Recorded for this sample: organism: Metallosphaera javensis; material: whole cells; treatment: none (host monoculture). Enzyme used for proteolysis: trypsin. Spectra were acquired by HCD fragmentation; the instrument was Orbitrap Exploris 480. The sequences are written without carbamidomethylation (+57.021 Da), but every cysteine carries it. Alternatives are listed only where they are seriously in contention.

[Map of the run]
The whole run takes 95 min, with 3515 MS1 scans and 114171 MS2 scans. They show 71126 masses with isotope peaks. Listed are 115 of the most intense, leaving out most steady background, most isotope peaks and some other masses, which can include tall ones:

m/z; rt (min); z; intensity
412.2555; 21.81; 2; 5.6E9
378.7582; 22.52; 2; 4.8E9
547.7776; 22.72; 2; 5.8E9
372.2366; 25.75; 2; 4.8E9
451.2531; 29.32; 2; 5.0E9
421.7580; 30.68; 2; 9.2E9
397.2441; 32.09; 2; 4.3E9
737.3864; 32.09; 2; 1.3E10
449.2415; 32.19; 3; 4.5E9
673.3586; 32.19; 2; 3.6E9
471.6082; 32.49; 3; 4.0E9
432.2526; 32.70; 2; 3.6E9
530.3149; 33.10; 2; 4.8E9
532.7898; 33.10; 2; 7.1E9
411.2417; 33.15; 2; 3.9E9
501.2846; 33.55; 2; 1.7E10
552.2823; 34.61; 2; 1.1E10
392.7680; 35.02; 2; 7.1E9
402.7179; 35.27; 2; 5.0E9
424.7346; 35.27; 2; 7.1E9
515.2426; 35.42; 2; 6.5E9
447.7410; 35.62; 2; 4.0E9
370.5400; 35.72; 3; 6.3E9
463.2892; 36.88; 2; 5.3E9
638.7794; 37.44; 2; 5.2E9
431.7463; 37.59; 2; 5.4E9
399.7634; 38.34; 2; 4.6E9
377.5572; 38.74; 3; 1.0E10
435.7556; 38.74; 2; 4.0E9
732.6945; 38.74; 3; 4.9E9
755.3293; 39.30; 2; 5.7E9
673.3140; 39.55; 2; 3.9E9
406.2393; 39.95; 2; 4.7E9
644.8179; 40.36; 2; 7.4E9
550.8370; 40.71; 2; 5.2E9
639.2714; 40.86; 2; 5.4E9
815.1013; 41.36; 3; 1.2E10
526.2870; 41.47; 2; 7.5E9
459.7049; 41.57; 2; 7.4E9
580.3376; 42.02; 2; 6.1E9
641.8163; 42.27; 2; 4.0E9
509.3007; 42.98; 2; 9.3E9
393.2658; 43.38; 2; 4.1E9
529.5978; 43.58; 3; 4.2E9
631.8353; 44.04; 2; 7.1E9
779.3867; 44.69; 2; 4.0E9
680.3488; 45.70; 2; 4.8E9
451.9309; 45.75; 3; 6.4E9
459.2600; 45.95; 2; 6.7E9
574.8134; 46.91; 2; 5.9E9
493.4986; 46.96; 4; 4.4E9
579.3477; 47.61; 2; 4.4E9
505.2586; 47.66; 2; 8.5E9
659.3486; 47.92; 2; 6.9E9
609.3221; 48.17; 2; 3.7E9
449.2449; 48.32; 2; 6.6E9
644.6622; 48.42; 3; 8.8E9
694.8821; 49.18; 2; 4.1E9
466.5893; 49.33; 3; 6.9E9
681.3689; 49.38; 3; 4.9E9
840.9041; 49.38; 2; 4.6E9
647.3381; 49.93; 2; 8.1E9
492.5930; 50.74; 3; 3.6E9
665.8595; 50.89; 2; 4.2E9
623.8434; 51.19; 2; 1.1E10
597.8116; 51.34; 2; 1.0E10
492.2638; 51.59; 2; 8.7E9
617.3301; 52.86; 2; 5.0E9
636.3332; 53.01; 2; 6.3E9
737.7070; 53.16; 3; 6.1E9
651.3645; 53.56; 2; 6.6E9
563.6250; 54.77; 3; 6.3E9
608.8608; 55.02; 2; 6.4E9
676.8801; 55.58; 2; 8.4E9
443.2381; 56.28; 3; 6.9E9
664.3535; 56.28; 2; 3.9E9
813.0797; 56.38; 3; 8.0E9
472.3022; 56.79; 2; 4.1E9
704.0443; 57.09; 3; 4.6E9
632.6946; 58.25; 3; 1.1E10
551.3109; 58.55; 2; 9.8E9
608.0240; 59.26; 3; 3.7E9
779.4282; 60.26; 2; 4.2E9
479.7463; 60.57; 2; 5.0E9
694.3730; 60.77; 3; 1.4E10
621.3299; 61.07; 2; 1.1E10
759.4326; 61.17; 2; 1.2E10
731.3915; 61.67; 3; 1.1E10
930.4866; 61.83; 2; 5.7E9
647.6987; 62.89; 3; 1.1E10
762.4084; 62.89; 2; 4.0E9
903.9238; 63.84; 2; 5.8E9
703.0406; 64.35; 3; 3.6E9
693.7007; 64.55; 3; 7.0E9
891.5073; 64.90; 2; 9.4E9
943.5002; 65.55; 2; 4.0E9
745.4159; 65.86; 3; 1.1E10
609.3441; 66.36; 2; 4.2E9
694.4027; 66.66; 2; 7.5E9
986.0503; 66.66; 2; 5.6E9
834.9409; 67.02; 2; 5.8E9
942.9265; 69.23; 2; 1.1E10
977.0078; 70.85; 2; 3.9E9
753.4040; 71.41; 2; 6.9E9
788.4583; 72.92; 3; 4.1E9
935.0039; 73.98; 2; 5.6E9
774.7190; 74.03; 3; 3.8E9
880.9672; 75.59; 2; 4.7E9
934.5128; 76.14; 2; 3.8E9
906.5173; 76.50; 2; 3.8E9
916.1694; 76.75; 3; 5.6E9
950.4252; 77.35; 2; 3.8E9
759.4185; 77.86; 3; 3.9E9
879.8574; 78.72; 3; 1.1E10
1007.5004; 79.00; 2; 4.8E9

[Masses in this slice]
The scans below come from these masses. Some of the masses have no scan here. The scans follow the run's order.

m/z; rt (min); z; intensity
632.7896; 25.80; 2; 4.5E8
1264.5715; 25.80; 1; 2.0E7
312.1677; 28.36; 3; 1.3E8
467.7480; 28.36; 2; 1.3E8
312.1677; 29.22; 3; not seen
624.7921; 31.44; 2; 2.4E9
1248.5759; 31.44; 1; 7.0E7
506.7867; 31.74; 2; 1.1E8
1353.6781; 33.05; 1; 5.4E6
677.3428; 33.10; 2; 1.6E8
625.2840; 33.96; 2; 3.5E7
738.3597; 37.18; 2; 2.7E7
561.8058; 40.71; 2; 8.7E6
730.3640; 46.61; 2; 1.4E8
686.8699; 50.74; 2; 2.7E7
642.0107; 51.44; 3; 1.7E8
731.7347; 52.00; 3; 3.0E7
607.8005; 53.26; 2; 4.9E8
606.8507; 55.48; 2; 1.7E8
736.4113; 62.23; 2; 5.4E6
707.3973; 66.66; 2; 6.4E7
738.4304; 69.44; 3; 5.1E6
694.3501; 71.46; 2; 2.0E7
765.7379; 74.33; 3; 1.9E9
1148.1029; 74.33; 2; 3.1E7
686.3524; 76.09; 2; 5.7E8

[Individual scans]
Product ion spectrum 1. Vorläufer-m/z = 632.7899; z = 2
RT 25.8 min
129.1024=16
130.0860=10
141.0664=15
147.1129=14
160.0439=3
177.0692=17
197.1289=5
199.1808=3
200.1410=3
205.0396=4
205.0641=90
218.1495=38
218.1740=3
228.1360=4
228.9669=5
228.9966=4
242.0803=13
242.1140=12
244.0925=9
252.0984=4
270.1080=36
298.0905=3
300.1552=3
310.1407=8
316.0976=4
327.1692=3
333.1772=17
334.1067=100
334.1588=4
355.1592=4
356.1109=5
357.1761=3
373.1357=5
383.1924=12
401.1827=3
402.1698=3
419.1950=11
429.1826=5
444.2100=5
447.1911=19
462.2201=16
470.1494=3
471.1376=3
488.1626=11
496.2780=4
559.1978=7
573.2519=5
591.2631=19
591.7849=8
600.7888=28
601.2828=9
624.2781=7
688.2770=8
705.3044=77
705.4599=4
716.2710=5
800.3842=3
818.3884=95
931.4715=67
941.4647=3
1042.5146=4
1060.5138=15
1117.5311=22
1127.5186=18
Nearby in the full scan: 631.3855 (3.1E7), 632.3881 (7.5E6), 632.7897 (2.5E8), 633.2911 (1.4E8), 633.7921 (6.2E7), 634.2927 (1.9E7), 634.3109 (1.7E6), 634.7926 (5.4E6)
Fragment annotation: y1 (147.1129) | y2 (218.1495) | y3 (333.1772) | y4 (462.2201) | y5 (591.2631) | y6 (705.3044) | y7 (818.3884) | y8 (931.4715) | y9 (1060.5138) | y10 (1117.5311) | b2 (205.0641) | b3 (334.1067) | b4 (447.1911) | y1-H2O (129.1024) | y1-NH3 (130.0860) | y2-H2O (200.1410) | y4-H2O (444.2100) | y5-H2O (573.2519) | y6-NH3 (688.2770) | y7-H2O (800.3842) | y7-NH3 2+ (401.1827) | b2-CH4SO (141.0664) | b3-CH4SO (270.1080) | b3-H2O (316.0976) | b4-CH4SO (383.1924) | b4-H2O (429.1826) | b5-CH4SO (496.2780) | a2 (177.0692) | a4 (419.1950) | p-CH4SO 2+ (600.7888) | p-NH3 2+ (624.2781) | int IN (228.1360) | int NE (244.0925) | int GEI (300.1552) | int INE (357.1761) | int NEE (373.1357) | int NEED (488.1626)
First choice: M(ox)GEIINEEDAK
Probability: 99%

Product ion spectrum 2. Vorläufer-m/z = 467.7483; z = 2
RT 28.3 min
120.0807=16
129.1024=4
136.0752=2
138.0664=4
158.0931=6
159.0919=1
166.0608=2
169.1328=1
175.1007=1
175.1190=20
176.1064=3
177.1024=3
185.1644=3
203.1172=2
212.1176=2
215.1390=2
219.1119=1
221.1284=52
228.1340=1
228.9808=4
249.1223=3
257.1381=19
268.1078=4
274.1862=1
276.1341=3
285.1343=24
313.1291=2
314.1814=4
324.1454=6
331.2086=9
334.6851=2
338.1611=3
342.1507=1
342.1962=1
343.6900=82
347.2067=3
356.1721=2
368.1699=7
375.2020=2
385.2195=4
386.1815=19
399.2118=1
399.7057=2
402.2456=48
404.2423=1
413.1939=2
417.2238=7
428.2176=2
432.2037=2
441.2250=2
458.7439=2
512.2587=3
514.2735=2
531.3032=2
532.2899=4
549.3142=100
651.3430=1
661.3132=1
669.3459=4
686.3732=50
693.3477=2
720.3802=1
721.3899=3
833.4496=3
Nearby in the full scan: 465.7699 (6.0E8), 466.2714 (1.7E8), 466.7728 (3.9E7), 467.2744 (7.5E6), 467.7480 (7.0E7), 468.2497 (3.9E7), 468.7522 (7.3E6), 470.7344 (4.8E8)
Fragment annotation: y1 (175.1190) | y2 (274.1862) | y3 (331.2086) | y4 (402.2456) | y5 (549.3142) | y6 (686.3732) | y6 2+ (343.6900) | y7 2+ (417.2238) | b2 (249.1223) | b3 (386.1815) | b6 (661.3132) | y1-NH3 (158.0931) | y3-NH3 (314.1814) | y4-NH3 (385.2195) | y5-NH3 (532.2899) | y6-NH3 (669.3459) | b3-H2O (368.1699) | a2 (221.1284) | p-H2O 2+ (458.7439) | int FA (219.1119) | int AGV (228.1340) | int FH-CO (257.1381) | int FAG (276.1341) | int FH (285.1343) | int HFA (356.1721) | int FAGV (375.2020) | int HFAG (413.1939) | int FHF (432.2037) | imm F (120.0807)
First choice: TFHFAGVR
Probability: 99%

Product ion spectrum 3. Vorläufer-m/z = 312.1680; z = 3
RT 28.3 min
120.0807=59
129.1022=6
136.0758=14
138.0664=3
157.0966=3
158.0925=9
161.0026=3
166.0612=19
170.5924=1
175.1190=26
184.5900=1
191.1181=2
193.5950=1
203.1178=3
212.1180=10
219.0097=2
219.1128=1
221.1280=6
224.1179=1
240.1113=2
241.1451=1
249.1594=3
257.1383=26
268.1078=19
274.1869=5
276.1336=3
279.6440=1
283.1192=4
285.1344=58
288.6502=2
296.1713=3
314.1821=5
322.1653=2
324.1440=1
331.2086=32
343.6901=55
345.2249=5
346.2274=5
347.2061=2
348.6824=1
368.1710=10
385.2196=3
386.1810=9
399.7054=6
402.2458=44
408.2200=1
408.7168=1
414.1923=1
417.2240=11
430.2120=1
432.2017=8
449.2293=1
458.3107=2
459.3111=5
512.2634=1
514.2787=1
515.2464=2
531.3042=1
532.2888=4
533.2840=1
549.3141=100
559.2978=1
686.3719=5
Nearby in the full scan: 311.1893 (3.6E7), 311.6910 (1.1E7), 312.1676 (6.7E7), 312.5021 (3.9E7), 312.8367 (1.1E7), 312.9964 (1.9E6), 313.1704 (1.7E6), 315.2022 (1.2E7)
Same neutral mass as scan 2, in a different charge state and at about the same time. The peaks in common include that scan's y1, y2, y3, y4, y5, y6, y6 2+ and y7 2+.
Fragment annotation: y1 (175.1190) | y2 (274.1869) | y3 (331.2086) | y4 (402.2458) | y5 (549.3141) | y6 (686.3719) | y6 2+ (343.6901) | y7 2+ (417.2240) | b3 (386.1810) | b3 2+ (193.5950) | y1-NH3 (158.0925) | y3-NH3 (314.1821) | y4-NH3 (385.2196) | y5-NH3 (532.2888) | b3-H2O (368.1710) | b3-H2O 2+ (184.5900) | a2 (221.1280) | int GV-CO (129.1022) | int GV (157.0966) | int FA-CO (191.1181) | int FA (219.1128) | int FH-CO (257.1383) | int FAG (276.1336) | int FH (285.1344) | int FHF (432.2017) | imm F (120.0807)
First choice: TFHFAGVR
Probability: 99%

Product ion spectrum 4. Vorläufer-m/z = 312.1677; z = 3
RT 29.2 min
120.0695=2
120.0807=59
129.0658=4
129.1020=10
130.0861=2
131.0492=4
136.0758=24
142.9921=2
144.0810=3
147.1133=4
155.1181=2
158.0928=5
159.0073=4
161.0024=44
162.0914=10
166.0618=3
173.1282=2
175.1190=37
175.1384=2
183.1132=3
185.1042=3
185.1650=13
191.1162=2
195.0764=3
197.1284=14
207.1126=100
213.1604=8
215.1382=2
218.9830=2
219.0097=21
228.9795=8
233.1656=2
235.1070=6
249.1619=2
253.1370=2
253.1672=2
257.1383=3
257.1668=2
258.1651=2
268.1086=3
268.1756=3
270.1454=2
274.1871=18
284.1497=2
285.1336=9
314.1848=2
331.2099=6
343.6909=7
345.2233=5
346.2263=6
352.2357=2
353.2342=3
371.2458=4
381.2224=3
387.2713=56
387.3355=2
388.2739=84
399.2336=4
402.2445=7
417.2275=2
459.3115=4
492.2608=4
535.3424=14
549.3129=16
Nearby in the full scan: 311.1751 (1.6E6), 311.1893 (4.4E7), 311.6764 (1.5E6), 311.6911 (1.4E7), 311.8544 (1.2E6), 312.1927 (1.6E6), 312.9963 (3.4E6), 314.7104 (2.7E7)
Same neutral mass as scan 2, in a different charge state. The peaks in common include scan 2's y1, y2, y3, y4, y5, y6 2+ and y7 2+.
Fragment annotation: y1 (175.1190) | y2 (274.1871) | y3 (331.2099) | y4 (402.2445) | y5 (549.3129) | y6 2+ (343.6909) | y7 2+ (417.2275) | y1-NH3 (158.0928) | y3-NH3 (314.1848) | imm F (120.0807)
First choice: TFHFAGVR
Probability: 99%

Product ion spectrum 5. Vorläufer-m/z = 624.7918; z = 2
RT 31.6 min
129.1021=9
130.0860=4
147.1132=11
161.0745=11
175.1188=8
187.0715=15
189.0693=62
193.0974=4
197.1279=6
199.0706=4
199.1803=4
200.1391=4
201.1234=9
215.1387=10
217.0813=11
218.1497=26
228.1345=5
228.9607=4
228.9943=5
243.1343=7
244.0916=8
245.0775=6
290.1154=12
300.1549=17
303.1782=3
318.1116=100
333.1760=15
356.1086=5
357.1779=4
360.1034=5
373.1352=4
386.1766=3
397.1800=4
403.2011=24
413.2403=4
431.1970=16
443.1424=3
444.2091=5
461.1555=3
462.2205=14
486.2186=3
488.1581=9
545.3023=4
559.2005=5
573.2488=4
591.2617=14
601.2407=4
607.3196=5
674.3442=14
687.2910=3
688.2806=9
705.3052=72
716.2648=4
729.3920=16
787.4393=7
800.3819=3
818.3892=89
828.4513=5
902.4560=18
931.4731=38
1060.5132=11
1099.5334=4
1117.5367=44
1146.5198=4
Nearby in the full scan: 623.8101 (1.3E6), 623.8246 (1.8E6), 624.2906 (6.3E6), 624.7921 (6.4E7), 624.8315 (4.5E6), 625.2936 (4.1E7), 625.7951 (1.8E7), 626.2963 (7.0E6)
Relative to scan 1, the neutral mass is about 16.00 Da lighter. The peaks in common include that scan's y3, y4, y5, y6, y7, y8, y9 and y10. Moved by the same mass: that scan's b2 to 189.0693, b3 to 318.1116, b4 to 431.1970.
Fragment annotation: y1 (147.1132) | y2 (218.1497) | y3 (333.1760) | y4 (462.2205) | y5 (591.2617) | y6 (705.3052) | y7 (818.3892) | y8 (931.4731) | y9 (1060.5132) | y10 (1117.5367) | b2 (189.0693) | b3 (318.1116) | b4 (431.1970) | y1-H2O (129.1021) | y1-NH3 (130.0860) | y2-H2O (200.1391) | y2-NH3 (201.1234) | y4-H2O (444.2091) | y5-H2O (573.2488) | y6-H2O (687.2910) | y6-NH3 (688.2806) | y7-H2O (800.3819) | y10-H2O (1099.5334) | a2 (161.0745) | a3 (290.1154) | a4 (403.2011) | int GE (187.0715) | int EI-CO (215.1387) | int ED-CO (217.0813) | int IN (228.1345) | int EI (243.1343) | int NE (244.0916) | int ED (245.0775) | int GEI (300.1549) | int INE (357.1779) | int NEE (373.1352) | int GEII (413.2403) | int INEE (486.2186)
First choice: MGEIINEEDAK
Probability: 99%

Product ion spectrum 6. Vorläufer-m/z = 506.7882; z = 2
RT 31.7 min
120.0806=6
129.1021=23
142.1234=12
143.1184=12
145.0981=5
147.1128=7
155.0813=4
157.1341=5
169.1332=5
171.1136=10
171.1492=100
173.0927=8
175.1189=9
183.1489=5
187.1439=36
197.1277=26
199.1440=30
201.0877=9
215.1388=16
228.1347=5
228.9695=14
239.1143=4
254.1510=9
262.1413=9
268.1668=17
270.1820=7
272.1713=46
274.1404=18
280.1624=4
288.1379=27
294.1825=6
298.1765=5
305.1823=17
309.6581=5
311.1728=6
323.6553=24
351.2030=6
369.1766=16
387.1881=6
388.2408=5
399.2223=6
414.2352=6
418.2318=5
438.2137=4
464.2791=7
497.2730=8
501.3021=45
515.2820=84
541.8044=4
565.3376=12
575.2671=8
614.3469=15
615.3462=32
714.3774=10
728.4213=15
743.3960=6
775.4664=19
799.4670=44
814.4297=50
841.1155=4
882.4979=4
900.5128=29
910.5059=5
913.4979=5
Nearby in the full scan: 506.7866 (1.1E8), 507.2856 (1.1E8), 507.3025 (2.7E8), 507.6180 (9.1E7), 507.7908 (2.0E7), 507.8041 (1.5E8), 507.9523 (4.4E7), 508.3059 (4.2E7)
Fragment annotation: y1 (147.1128) | y2 (262.1413) | y4 (418.2318) | y5 (515.2820) | y6 (614.3469) | y7 (743.3960) | y8 (814.4297) | y9 (913.4979) | b2 (199.1440) | b3 (270.1820) | b4 (399.2223) | y1-H2O (129.1021) | y5-H2O (497.2730) | a2 (171.1492) | int VPG (254.1510) | int PGVD (369.1766)
First choice: VVAEVPGVDK
Probability: 99%
Likely also present: THAQHAVPITLGFK (3+), giving b2 (239.1143) | y2 (294.1825) | y3 (351.2030) | y5 (565.3376) | b5 (575.2671) | y7 (775.4664)

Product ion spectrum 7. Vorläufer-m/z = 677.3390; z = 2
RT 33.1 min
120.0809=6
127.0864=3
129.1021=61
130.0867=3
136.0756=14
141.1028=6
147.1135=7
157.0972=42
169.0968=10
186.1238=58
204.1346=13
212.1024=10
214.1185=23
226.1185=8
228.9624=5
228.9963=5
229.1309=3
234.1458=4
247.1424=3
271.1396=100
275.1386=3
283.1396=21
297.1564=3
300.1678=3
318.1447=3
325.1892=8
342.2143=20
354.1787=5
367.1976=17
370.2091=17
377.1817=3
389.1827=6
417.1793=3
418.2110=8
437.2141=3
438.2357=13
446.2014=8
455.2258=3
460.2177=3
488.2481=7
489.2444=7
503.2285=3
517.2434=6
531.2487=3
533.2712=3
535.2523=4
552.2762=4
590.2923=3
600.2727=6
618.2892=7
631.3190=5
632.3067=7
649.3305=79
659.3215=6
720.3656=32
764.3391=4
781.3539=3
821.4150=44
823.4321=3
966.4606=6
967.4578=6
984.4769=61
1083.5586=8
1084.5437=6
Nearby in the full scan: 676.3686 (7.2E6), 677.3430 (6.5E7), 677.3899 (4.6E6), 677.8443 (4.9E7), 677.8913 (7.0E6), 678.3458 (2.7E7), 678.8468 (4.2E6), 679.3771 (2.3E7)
Fragment annotation: y1 (147.1135) | y2 (204.1346) | y3 (367.1976) | y4 (438.2357) | y5 (552.2762) | y6 (649.3305) | y7 (720.3656) | y8 (821.4150) | y9 (984.4769) | y10 (1083.5586) | b2 (157.0972) | b3 (271.1396) | b4 (370.2091) | b5 (533.2712) | y1-NH3 (130.0867) | y2-H2O (186.1238) | y5-NH3 (535.2523) | y6-NH3 (632.3067) | y9-H2O (966.4606) | y9-NH3 (967.4578) | y11-H2O 2+ (590.2923) | a2 (129.1021) | a4 (342.2143) | int AP-CO (141.1028) | int AP (169.0968) | int PN (212.1024) | int VN (214.1185) | int APN (283.1396) | int APNA (354.1787) | int NVY (377.1817) | int PNAY (446.2014) | int PNAYG (503.2285) | imm Y (136.0756)
First choice: GVNVYTAPNAYGK
Probability: 90%

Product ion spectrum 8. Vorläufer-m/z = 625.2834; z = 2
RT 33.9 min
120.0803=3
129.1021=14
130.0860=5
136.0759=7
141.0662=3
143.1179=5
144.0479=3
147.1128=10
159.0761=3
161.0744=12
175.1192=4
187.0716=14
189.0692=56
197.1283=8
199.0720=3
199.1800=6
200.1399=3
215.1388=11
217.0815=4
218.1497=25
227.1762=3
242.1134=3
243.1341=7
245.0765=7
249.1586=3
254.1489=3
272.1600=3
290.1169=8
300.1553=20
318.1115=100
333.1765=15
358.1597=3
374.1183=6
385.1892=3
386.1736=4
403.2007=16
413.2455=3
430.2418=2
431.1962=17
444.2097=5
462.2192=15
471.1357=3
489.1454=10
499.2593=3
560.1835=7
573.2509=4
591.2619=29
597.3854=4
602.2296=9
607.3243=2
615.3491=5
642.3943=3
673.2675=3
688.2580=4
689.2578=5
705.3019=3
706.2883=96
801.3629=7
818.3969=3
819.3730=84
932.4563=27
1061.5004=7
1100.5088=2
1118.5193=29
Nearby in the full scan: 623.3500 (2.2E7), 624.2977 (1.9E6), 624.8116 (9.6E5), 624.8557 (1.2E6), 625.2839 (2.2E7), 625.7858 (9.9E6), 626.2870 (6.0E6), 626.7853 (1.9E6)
Compared with scan 5, this peptide measures about 0.98 Da heavier. The peaks in common include that scan's b2, b3, b4, y1, y2, y3, y4 and y5. Shifted by that mass: that scan's y6 to 706.2883, y7 to 819.3730, y8 to 932.4563, y9 to 1061.5004, y10 to 1118.5193.
Fragment annotation: y1 (147.1128) | y2 (218.1497) | y3 (333.1765) | y4 (462.2192) | y5 (591.2619) | y6 (706.2883) | y7 (819.3730) | y8 (932.4563) | y9 (1061.5004) | y10 (1118.5193) | b2 (189.0692) | b3 (318.1115) | b4 (431.1962) | y1-H2O (129.1021) | y1-NH3 (130.0860) | y2-H2O (200.1399) | y4-H2O (444.2097) | y5-H2O (573.2509) | y6-NH3 (689.2578) | y7-H2O (801.3629) | y10-H2O (1100.5088) | a2 (161.0744) | a3 (290.1169) | a4 (403.2007) | int GE-CO (159.0761) | int GE (187.0716) | int II-CO (199.1800) | int EI-CO (215.1388) | int N(deam)E-CO (217.0815) | int II (227.1762) | int EI (243.1341) | int N(deam)E (245.0765) | int GEI (300.1553) | int IN(deam)E (358.1597) | int N(deam)EE (374.1183) | int N(deam)EED (489.1454)
First choice: MGEIIN(deam)EEDAK
Probability: 99%

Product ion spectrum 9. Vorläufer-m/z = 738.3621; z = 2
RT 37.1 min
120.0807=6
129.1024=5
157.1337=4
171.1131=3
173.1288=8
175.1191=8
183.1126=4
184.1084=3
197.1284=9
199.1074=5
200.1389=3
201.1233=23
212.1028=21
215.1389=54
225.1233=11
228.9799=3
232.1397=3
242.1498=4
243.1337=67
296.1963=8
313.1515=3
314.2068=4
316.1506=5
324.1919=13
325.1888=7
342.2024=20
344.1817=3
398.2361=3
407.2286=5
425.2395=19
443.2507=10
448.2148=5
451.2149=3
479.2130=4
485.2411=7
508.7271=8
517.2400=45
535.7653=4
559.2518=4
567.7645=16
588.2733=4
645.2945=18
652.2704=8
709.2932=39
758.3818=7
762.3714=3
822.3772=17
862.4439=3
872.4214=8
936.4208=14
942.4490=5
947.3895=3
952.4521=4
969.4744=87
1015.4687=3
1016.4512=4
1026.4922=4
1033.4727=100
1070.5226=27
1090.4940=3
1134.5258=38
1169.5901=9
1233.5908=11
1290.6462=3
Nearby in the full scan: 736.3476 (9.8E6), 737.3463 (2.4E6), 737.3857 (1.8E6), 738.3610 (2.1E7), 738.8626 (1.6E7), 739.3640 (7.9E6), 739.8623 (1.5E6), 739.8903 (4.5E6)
Fragment annotation: y1 (175.1191) | y4 (448.2148) | y6 (652.2704) | y7 (709.2932) | y8 (822.3772) | y9 (936.4208) | y10 (1033.4727) | y10 2+ (517.2400) | y11 (1134.5258) | y11 2+ (567.7645) | y12 (1233.5908) | b2 (243.1337) | b3 (342.2024) | b4 (443.2507) | y6-CH4SO (588.2733) | y7-CH4SO (645.2945) | y8-CH4SO (758.3818) | y9-CH4SO (872.4214) | y10-CH4SO (969.4744) | y10-H2O (1015.4687) | y10-NH3 (1016.4512) | y10-CH4SO 2+ (485.2411) | y10-NH3 2+ (508.7271) | y11-CH4SO (1070.5226) | y11-CH4SO 2+ (535.7653) | y11-NH3 2+ (559.2518) | y12-CH4SO (1169.5901) | b2-H2O (225.1233) | b3-H2O (324.1919) | b4-H2O (425.2395) | a2 (215.1389) | a3 (314.2068) | int LG (171.1131) | int VT-CO (173.1288) | int VT-H2O (183.1126) | int PN-CO (184.1084) | int TP (199.1074) | int VT (201.1233) | int PN (212.1028) | int TPN (313.1515) | int PNL (325.1888)
First choice: ELVTPNLGGM(ox)GSER
Probability: 99%

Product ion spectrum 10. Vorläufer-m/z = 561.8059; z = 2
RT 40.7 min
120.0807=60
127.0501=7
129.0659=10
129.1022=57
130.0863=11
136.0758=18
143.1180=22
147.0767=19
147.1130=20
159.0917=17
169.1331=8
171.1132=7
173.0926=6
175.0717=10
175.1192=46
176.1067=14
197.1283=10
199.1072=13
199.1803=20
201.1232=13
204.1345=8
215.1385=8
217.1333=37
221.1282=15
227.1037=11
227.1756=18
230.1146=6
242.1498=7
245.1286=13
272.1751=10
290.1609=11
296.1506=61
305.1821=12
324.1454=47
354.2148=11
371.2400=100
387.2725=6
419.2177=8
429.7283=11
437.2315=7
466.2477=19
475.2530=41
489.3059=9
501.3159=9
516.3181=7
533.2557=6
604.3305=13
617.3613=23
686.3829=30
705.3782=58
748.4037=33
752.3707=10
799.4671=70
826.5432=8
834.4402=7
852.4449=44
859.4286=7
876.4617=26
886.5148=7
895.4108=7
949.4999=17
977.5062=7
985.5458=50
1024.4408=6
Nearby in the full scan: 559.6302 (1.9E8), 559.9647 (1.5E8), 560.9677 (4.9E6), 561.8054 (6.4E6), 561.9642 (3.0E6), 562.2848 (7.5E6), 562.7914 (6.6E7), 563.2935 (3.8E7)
Fragment annotation: y1 (175.1192) | y3 (371.2400) | y6 (686.3829) | y7 (799.4671) | y8 (985.5458) | b2 (324.1454) | b3 (437.2315) | b6 (752.3707) | y3-NH3 (354.2148) | b3-H2O (419.2177) | a2 (296.1506) | imm W (159.0917)
First choice: HWLSLDPVR
Probability: 99%
Likely also present: FTQMTEVLR (2+), giving y3 (387.2725) | y5 (617.3613) | y6 (748.4037) | y7 (876.4617) | y8 (977.5062)

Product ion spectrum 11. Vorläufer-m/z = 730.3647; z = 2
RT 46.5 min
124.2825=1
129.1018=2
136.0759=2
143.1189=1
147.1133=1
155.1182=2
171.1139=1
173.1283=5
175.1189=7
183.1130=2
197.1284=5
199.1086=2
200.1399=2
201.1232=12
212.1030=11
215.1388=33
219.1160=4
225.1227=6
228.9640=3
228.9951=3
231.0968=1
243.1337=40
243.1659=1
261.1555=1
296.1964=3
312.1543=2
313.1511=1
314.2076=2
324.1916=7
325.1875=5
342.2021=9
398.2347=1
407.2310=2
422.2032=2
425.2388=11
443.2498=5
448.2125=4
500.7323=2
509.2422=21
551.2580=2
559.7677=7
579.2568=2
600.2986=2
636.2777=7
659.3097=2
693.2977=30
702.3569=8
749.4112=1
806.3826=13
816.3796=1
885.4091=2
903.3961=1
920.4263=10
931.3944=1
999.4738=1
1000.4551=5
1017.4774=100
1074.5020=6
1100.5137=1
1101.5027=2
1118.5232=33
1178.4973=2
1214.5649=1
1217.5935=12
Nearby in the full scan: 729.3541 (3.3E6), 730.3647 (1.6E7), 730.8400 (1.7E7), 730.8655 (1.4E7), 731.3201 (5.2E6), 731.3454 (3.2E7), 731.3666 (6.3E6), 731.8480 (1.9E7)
Against scan 9, this peptide measures about 15.99 Da lighter. The peaks in common include scan 9's b2, b3, b4, y1 and y4. Shifted by that mass: that scan's y6 to 636.2777, y7 to 693.2977, y8 to 806.3826, y9 to 920.4263, y10 to 1017.4774.
Fragment annotation: y1 (175.1189) | y4 (448.2125) | y5 (579.2568) | y6 (636.2777) | y7 (693.2977) | y8 (806.3826) | y9 (920.4263) | y10 (1017.4774) | y10 2+ (509.2422) | y11 (1118.5232) | y11 2+ (559.7677) | y12 (1217.5935) | b2 (243.1337) | b3 (342.2021) | b4 (443.2498) | y9-NH3 (903.3961) | y10-H2O (999.4738) | y10-NH3 (1000.4551) | y10-NH3 2+ (500.7323) | y11-H2O (1100.5137) | y11-NH3 (1101.5027) | y11-NH3 2+ (551.2580) | y12-H2O 2+ (600.2986) | b2-H2O (225.1227) | b3-H2O (324.1916) | b4-H2O (425.2388) | a2 (215.1388) | a3 (314.2076) | int LG-CO (143.1189) | int LG (171.1139) | int VT-CO (173.1283) | int VT-H2O (183.1130) | int TP (199.1086) | int VT (201.1232) | int PN (212.1030) | int TPN (313.1511) | int PNL (325.1875)
First choice: ELVTPNLGGMGSER
Probability: 99%

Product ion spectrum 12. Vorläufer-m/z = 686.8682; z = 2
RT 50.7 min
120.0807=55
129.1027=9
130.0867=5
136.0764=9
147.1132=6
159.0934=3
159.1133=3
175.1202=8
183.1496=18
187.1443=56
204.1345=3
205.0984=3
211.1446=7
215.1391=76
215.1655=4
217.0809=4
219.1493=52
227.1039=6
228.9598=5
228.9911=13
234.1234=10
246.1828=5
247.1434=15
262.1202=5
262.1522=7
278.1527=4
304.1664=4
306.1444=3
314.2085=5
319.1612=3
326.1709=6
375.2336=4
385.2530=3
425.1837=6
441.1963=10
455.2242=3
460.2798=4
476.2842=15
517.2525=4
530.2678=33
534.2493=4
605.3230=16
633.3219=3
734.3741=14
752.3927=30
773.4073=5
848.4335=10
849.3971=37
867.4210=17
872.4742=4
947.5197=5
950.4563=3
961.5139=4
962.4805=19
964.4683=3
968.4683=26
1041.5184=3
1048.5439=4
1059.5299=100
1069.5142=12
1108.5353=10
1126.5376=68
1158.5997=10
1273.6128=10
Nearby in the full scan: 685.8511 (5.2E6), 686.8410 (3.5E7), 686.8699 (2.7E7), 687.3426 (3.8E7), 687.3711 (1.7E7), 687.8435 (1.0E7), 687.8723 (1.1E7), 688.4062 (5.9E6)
Fragment annotation: y1 (175.1202) | y2 (262.1522) | y3 (375.2336) | y4 (476.2842) | y5 (605.3230) | y6 (734.3741) | y7 (849.3971) | y8 (962.4805) | y9 (1059.5299) | y9 2+ (530.2678) | y10 (1158.5997) | b2 (215.1391) | b3 (314.2085) | y9-H2O (1041.5184) | a2 (187.1443) | int PL-CO (183.1496) | int PL (211.1446) | int PLD (326.1709)
First choice: TLVPLDEETLSR
Probability: 99%

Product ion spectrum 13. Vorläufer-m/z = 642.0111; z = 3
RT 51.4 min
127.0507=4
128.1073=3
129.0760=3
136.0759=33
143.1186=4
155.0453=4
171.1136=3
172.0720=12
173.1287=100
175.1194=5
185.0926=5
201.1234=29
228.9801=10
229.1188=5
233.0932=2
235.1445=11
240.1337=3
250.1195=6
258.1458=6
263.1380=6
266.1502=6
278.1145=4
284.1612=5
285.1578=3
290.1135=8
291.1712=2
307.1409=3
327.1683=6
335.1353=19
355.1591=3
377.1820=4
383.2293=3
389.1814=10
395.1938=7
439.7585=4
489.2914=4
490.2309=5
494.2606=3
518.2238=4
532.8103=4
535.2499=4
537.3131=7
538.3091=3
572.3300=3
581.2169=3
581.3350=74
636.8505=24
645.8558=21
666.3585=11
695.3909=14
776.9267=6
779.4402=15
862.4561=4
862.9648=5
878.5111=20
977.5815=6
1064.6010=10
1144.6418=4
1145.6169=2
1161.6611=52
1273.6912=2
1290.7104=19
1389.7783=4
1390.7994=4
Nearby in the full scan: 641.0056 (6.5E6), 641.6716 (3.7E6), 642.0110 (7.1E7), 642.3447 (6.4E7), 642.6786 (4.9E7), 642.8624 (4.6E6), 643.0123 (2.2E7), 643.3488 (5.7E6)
Fragment annotation: y1 (175.1194) | y4 (537.3131) | y5 (666.3585) | y6 (779.4402) | y7 (878.5111) | y7 2+ (439.7585) | y8 (977.5815) | y8 2+ (489.2914) | y9 (1064.6010) | y9 2+ (532.8103) | y10 (1161.6611) | y10 2+ (581.3350) | y11 (1290.7104) | y11 2+ (645.8558) | y12 (1389.7783) | y12 2+ (695.3909) | y13 2+ (776.9267) | y15 2+ (862.4561) | b2 (201.1234) | b3 (258.1458) | b5 (535.2499) | y10-NH3 (1144.6418) | y10-H2O 2+ (572.3300) | y11-NH3 (1273.6912) | y11-H2O 2+ (636.8505) | b3-H2O (240.1337) | b4-NH3 (355.1591) | b5-NH3 (518.2238) | a2 (173.1287) | int LG-CO (143.1186) | int LG (171.1136) | int GN (172.0720) | int PS (185.0926) | int VE (229.1188) | int YV-CO (235.1445) | int NY-CO (250.1195) | int YV (263.1380) | int PSV-H2O (266.1502) | int NY (278.1145) | int PSV (284.1612) | int LGN (285.1578) | int GNY (335.1353) | int NYV (377.1820) | int PSVV (383.2293) | imm Y (136.0759) | y15 2+ isotope (862.9648)
First choice: SLGNYVEPSVVIEK(me)YGR
Probability: 85%

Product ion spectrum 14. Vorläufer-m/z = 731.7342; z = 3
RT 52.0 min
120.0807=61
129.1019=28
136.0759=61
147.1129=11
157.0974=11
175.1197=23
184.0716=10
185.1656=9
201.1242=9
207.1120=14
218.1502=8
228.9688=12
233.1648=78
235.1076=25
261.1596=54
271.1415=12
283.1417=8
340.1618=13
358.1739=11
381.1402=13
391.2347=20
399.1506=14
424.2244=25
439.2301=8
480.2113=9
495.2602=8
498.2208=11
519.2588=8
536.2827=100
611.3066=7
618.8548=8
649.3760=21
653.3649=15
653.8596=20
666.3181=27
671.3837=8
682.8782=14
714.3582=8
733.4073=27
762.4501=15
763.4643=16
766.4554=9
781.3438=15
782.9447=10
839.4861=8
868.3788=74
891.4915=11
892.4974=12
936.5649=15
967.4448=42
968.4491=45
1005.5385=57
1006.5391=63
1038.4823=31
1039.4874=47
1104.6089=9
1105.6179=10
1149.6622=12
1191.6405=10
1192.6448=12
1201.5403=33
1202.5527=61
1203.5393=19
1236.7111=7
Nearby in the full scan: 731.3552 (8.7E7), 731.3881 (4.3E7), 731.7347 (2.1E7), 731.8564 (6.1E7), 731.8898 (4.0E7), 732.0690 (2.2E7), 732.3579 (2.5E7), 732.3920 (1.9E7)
Fragment annotation: y1 (147.1129) | y2 (218.1502) | y7 (766.4554) | y9 (936.5649) | y12 (1149.6622) | y13 (1236.7111) | y13 2+ (618.8548) | y15 2+ (682.8782) | y16 2+ (733.4073) | y17 2+ (782.9447) | y18 2+ (839.4861) | y1-H2O (129.1019) | y2-NH3 (201.1242) | b4-H2O (399.1506) | b5-H2O (498.2208) | b6-H2O (611.3066)
First choice: EGETVLVTGASGGVGIHALQVAK
Probability: 90%

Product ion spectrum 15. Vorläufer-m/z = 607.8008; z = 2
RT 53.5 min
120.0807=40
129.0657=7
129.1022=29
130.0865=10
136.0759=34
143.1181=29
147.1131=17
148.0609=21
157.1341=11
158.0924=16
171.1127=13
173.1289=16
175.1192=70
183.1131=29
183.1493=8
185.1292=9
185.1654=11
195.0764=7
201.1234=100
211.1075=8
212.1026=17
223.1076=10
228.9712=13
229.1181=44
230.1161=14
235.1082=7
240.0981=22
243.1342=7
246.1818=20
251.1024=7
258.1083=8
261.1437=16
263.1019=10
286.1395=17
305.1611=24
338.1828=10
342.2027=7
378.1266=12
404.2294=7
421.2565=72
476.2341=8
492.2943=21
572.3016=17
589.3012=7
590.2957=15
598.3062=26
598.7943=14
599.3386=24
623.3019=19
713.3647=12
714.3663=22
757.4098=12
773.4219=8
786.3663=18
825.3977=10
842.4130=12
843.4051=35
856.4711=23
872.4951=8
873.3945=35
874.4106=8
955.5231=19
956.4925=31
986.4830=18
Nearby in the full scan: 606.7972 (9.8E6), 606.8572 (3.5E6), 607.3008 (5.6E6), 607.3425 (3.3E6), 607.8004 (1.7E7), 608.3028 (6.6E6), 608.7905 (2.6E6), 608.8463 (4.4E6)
Fragment annotation: y1 (147.1131) | y2 (246.1818) | y4 (476.2341) | y5 (623.3019) | y6 (786.3663) | y7 (873.3945) | y8 (986.4830) | b2 (229.1181) | b3 (342.2027) | y1-H2O (129.1022) | y1-NH3 (130.0865) | b2-H2O (211.1075) | a2 (201.1234) | p-H2O 2+ (598.7943) | int FDD (378.1266) | imm F (120.0807) | imm Y (136.0759)
First choice: EVLSYFDDVK
Probability: 99%

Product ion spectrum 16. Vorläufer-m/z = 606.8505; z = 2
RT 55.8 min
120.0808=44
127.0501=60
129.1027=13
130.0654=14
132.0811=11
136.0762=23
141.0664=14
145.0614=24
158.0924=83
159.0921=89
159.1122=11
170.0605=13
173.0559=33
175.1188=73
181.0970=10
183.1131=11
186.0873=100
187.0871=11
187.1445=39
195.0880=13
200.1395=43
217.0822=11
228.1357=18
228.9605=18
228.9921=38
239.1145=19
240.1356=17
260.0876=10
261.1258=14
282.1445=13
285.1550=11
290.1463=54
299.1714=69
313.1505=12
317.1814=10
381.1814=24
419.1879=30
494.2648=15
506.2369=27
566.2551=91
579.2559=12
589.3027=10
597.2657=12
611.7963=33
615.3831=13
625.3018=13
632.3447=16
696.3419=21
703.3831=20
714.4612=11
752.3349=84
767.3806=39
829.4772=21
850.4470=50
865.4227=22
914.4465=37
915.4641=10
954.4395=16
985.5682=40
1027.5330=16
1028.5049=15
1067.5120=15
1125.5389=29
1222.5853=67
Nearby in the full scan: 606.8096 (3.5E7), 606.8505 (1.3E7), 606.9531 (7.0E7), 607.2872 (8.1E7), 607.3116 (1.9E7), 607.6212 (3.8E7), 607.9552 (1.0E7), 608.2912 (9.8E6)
Fragment annotation: y1 (175.1188) | y5 (615.3831) | y7 (829.4772) | y9 (985.5682) | b2 (228.1357) | b3 (285.1550) | y1-NH3 (158.0924) | a2 (200.1395)
First choice: NLGVDVVLVER
Probability: 99%

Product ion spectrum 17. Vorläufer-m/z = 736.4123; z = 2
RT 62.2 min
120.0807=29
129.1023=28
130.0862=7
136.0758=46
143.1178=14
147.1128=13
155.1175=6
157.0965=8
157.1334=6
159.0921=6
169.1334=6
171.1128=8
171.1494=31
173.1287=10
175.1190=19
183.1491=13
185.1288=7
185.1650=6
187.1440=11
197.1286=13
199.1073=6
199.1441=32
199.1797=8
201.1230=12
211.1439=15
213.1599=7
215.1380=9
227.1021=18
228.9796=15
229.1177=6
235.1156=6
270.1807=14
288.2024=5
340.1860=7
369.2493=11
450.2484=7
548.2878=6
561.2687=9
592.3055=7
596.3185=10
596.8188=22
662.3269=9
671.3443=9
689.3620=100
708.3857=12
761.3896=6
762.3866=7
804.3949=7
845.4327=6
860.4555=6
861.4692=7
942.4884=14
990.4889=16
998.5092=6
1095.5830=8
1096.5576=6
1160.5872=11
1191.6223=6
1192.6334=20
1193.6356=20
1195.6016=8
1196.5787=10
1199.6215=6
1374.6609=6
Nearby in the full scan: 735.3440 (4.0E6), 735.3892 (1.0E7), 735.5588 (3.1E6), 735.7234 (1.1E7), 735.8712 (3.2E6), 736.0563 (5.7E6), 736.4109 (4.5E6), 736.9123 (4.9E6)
Fragment annotation: y1 (147.1128) | y5 (592.3055) | y6 (689.3620) | y7 (804.3949) | y9 (990.4889) | y11 (1160.5872) | b2 (199.1441) | b4 (369.2493) | y1-H2O (129.1023) | y1-NH3 (130.0862) | y6-H2O (671.3443) | a2 (171.1494) | int VLG (270.1807) | imm F (120.0807)
First choice: VVLGISVDPPFSNK
Probability: 70%
Could also be: VVIGISVDPPFSNK 25%
The sequence fits with Ile and with Leu.

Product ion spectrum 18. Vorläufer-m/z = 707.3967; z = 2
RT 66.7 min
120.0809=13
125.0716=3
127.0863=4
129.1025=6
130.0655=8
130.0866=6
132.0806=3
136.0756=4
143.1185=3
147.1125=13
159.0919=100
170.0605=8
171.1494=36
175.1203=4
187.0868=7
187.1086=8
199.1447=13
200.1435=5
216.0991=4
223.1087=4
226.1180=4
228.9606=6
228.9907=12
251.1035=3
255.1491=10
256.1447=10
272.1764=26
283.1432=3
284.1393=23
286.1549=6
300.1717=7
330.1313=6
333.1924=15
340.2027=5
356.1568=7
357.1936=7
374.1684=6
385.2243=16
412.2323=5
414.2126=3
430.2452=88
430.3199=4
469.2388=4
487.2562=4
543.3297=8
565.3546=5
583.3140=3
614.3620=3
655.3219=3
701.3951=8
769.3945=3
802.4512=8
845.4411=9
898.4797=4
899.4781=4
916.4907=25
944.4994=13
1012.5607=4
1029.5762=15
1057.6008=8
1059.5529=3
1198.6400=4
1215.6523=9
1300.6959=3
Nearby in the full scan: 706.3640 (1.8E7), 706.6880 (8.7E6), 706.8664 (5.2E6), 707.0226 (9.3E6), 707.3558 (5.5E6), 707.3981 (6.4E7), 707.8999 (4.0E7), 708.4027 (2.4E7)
Fragment annotation: y1 (147.1125) | y2 (333.1924) | y3 (430.2452) | y4 (543.3297) | y5 (614.3620) | y6 (701.3951) | y7 (802.4512) | y8 (916.4907) | y9 (1029.5762) | y10 (1215.6523) | b2 (199.1447) | b3 (385.2243) | y1-H2O (129.1025) | y1-NH3 (130.0866) | y3-H2O (412.2323) | y8-H2O (898.4797) | a2 (171.1494) | int NT (216.0991) | int PW-CO (256.1447) | int WL-CO (272.1764) | int PW (284.1393) | int VW (286.1549) | int WL (300.1717) | int NTSA (374.1684) | int WLN (414.2126) | imm W (159.0919) | y8-H2O isotope (899.4781)
First choice: VVWLNTSAIPWK
Probability: 99%
Likely also present: LGWIVADEEIIR (2+), giving y1 (175.1203) | b3 (357.1936) | y7 (845.4411) | y8 (944.4994) | y11 (1300.6959)

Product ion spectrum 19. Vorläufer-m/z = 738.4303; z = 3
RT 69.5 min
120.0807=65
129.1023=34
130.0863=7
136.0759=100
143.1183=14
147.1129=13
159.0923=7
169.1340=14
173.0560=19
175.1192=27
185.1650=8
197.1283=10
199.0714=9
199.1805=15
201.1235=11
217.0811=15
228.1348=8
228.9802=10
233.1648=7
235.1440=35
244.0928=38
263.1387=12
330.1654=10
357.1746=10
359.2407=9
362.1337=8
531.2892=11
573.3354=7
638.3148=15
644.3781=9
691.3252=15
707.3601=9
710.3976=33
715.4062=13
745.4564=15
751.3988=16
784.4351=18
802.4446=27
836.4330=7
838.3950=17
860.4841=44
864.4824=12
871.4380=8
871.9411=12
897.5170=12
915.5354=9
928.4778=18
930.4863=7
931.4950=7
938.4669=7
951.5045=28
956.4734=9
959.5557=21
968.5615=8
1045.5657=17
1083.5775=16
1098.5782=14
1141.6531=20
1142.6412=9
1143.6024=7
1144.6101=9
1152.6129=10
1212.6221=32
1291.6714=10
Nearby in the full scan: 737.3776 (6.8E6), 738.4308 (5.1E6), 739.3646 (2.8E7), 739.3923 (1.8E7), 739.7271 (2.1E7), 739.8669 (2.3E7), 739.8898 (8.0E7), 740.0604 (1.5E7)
Fragment annotation: none made
First choice: not identified

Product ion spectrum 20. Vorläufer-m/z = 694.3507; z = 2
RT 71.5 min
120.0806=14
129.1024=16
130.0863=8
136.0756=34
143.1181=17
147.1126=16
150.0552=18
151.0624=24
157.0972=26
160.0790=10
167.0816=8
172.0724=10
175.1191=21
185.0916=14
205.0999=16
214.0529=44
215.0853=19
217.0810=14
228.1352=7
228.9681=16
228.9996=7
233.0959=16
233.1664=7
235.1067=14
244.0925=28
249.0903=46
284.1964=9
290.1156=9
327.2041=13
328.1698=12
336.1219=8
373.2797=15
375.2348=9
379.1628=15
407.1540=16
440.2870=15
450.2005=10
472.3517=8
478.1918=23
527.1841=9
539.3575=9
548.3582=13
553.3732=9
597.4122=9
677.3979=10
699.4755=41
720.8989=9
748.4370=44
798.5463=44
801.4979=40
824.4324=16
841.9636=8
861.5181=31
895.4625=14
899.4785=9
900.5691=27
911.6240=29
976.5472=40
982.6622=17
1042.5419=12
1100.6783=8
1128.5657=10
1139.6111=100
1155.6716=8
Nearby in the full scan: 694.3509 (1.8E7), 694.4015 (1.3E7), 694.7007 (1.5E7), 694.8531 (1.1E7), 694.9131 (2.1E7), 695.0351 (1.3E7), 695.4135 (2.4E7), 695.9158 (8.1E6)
Fragment annotation: y1 (175.1191) | y4 (548.3582) | y5 (677.3979) | y6 (748.4370) | y7 (861.5181) | y8 (976.5472) | y9 (1139.6111) | b2 (249.0903) | b4 (527.1841) | b2-CH4SO (185.0916) | imm F (120.0806) | imm Y (136.0756)
First choice: TM(ox)YDIAEFILR
Probability: 99%
Likely also present: AGDYAIVGVAVLLK (2+), giving y1 (147.1126) | b3 (244.0925) | y3 (373.2797) | b4 (407.1540) | y4 (472.3517) | b5 (478.1918) | y7 (699.4755) | y8 (798.5463) | y9 (911.6240) | y10 (982.6622)

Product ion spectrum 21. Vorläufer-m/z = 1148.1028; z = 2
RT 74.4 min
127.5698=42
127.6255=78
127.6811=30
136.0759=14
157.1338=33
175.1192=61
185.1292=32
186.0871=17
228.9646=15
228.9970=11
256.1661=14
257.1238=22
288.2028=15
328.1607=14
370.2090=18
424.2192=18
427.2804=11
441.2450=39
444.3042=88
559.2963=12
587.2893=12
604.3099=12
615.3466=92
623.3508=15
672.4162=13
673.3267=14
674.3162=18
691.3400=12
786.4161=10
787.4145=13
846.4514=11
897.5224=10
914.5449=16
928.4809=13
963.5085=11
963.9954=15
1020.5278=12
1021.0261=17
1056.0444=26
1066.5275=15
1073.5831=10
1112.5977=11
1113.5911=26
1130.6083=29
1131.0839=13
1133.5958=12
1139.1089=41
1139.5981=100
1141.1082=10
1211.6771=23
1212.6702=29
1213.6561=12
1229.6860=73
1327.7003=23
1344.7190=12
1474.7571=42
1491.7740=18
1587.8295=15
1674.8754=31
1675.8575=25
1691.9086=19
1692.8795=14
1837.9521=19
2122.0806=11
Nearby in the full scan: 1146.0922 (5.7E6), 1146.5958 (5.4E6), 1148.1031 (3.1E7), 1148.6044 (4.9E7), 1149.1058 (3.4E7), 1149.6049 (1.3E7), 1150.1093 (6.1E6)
Fragment annotation: none made
First choice: none found

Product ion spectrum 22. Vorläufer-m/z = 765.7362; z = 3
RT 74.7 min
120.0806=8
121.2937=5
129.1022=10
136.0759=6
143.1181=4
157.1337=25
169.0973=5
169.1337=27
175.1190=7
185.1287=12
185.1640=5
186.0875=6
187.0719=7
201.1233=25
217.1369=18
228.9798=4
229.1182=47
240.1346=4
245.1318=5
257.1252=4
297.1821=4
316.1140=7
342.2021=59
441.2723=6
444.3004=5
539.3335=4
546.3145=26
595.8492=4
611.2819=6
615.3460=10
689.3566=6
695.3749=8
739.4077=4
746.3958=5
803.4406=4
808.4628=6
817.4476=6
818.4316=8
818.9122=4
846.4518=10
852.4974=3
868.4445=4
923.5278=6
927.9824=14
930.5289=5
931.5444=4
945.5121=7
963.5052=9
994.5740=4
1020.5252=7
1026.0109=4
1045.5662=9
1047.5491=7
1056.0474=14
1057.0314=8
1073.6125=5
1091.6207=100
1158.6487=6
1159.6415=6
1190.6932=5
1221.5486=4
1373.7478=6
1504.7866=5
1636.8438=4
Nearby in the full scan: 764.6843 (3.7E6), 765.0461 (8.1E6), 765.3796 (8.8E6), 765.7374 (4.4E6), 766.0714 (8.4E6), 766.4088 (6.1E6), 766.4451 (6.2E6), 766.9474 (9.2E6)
Fragment annotation: y1 (175.1190) | y10 2+ (615.3460) | y12 2+ (746.3958) | y14 2+ (846.4518) | y15 2+ (927.9824) | y16 2+ (963.5052) | y17 2+ (1020.5252) | y18 2+ (1056.0474) | b2 (185.1287) | a2 (157.1337) | imm F (120.0806) | imm Y (136.0759)
First choice: AIANAYSIFDVS(fo)ELELDKLR
Probability: 25%

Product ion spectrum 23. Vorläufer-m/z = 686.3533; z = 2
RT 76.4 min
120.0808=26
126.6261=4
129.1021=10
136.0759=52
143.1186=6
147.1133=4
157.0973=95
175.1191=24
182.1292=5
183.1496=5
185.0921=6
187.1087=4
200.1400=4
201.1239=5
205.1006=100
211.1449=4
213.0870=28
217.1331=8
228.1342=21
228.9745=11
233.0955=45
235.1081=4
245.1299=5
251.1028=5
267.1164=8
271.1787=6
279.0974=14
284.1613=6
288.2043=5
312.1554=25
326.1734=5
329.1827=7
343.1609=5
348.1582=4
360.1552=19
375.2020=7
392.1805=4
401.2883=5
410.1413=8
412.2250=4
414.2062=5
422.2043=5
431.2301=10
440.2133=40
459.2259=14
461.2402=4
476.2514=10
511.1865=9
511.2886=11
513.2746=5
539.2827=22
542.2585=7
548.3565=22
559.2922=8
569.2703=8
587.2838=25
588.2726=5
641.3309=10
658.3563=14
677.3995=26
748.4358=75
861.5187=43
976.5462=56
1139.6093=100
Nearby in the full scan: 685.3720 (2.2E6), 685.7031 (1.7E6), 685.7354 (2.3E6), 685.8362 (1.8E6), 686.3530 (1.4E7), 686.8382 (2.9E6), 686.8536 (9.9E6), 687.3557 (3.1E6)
Against scan 20, this peptide measures about 15.99 Da lighter. Shared peaks include that scan's y1, y4, y5, y6, y7, y8 and y9. Shifted by that mass: that scan's b2 to 233.0955, b4 to 511.1865.
Fragment annotation: y1 (175.1191) | y2 (288.2043) | y3 (401.2883) | y4 (548.3565) | y5 (677.3995) | y6 (748.4358) | y7 (861.5187) | y8 (976.5462) | y9 (1139.6093) | b2 (233.0955) | b4 (511.1865) | y2-NH3 (271.1787) | a2 (205.1006) | int YD-CO (251.1028) | int YD (279.0974) | int AEF (348.1582) | int YDI (392.1805) | int MYD (410.1413) | int IAEF (461.2402) | imm F (120.0808) | imm Y (136.0759)
First choice: TMYDIAEFILR
Probability: 99%

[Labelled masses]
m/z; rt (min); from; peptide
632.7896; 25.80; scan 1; M(ox)GEIINEEDAK
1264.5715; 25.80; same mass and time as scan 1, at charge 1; M(ox)GEIINEEDAK
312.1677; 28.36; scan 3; TFHFAGVR
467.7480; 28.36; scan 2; TFHFAGVR
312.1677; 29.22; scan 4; TFHFAGVR
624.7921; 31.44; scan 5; MGEIINEEDAK
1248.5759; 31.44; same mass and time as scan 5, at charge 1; MGEIINEEDAK
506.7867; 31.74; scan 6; VVAEVPGVDK
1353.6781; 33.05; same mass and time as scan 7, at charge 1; GVNVYTAPNAYGK
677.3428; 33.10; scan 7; GVNVYTAPNAYGK
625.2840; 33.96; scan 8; MGEIIN(deam)EEDAK
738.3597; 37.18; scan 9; ELVTPNLGGM(ox)GSER
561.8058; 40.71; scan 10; HWLSLDPVR
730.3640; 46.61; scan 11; ELVTPNLGGMGSER
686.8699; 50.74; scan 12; TLVPLDEETLSR
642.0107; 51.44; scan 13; SLGNYVEPSVVIEK(me)YGR
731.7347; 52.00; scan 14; EGETVLVTGASGGVGIHALQVAK
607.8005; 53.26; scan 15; EVLSYFDDVK
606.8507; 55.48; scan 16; NLGVDVVLVER
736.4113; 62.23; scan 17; VVLGISVDPPFSNK (I or L uncertain)
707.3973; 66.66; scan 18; VVWLNTSAIPWK
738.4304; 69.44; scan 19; unlabelled
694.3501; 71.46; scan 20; TM(ox)YDIAEFILR
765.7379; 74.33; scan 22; AIANAYSIFDVS(fo)ELELDKLR (only a guess)
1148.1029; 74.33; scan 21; unlabelled
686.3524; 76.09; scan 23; TMYDIAEFILR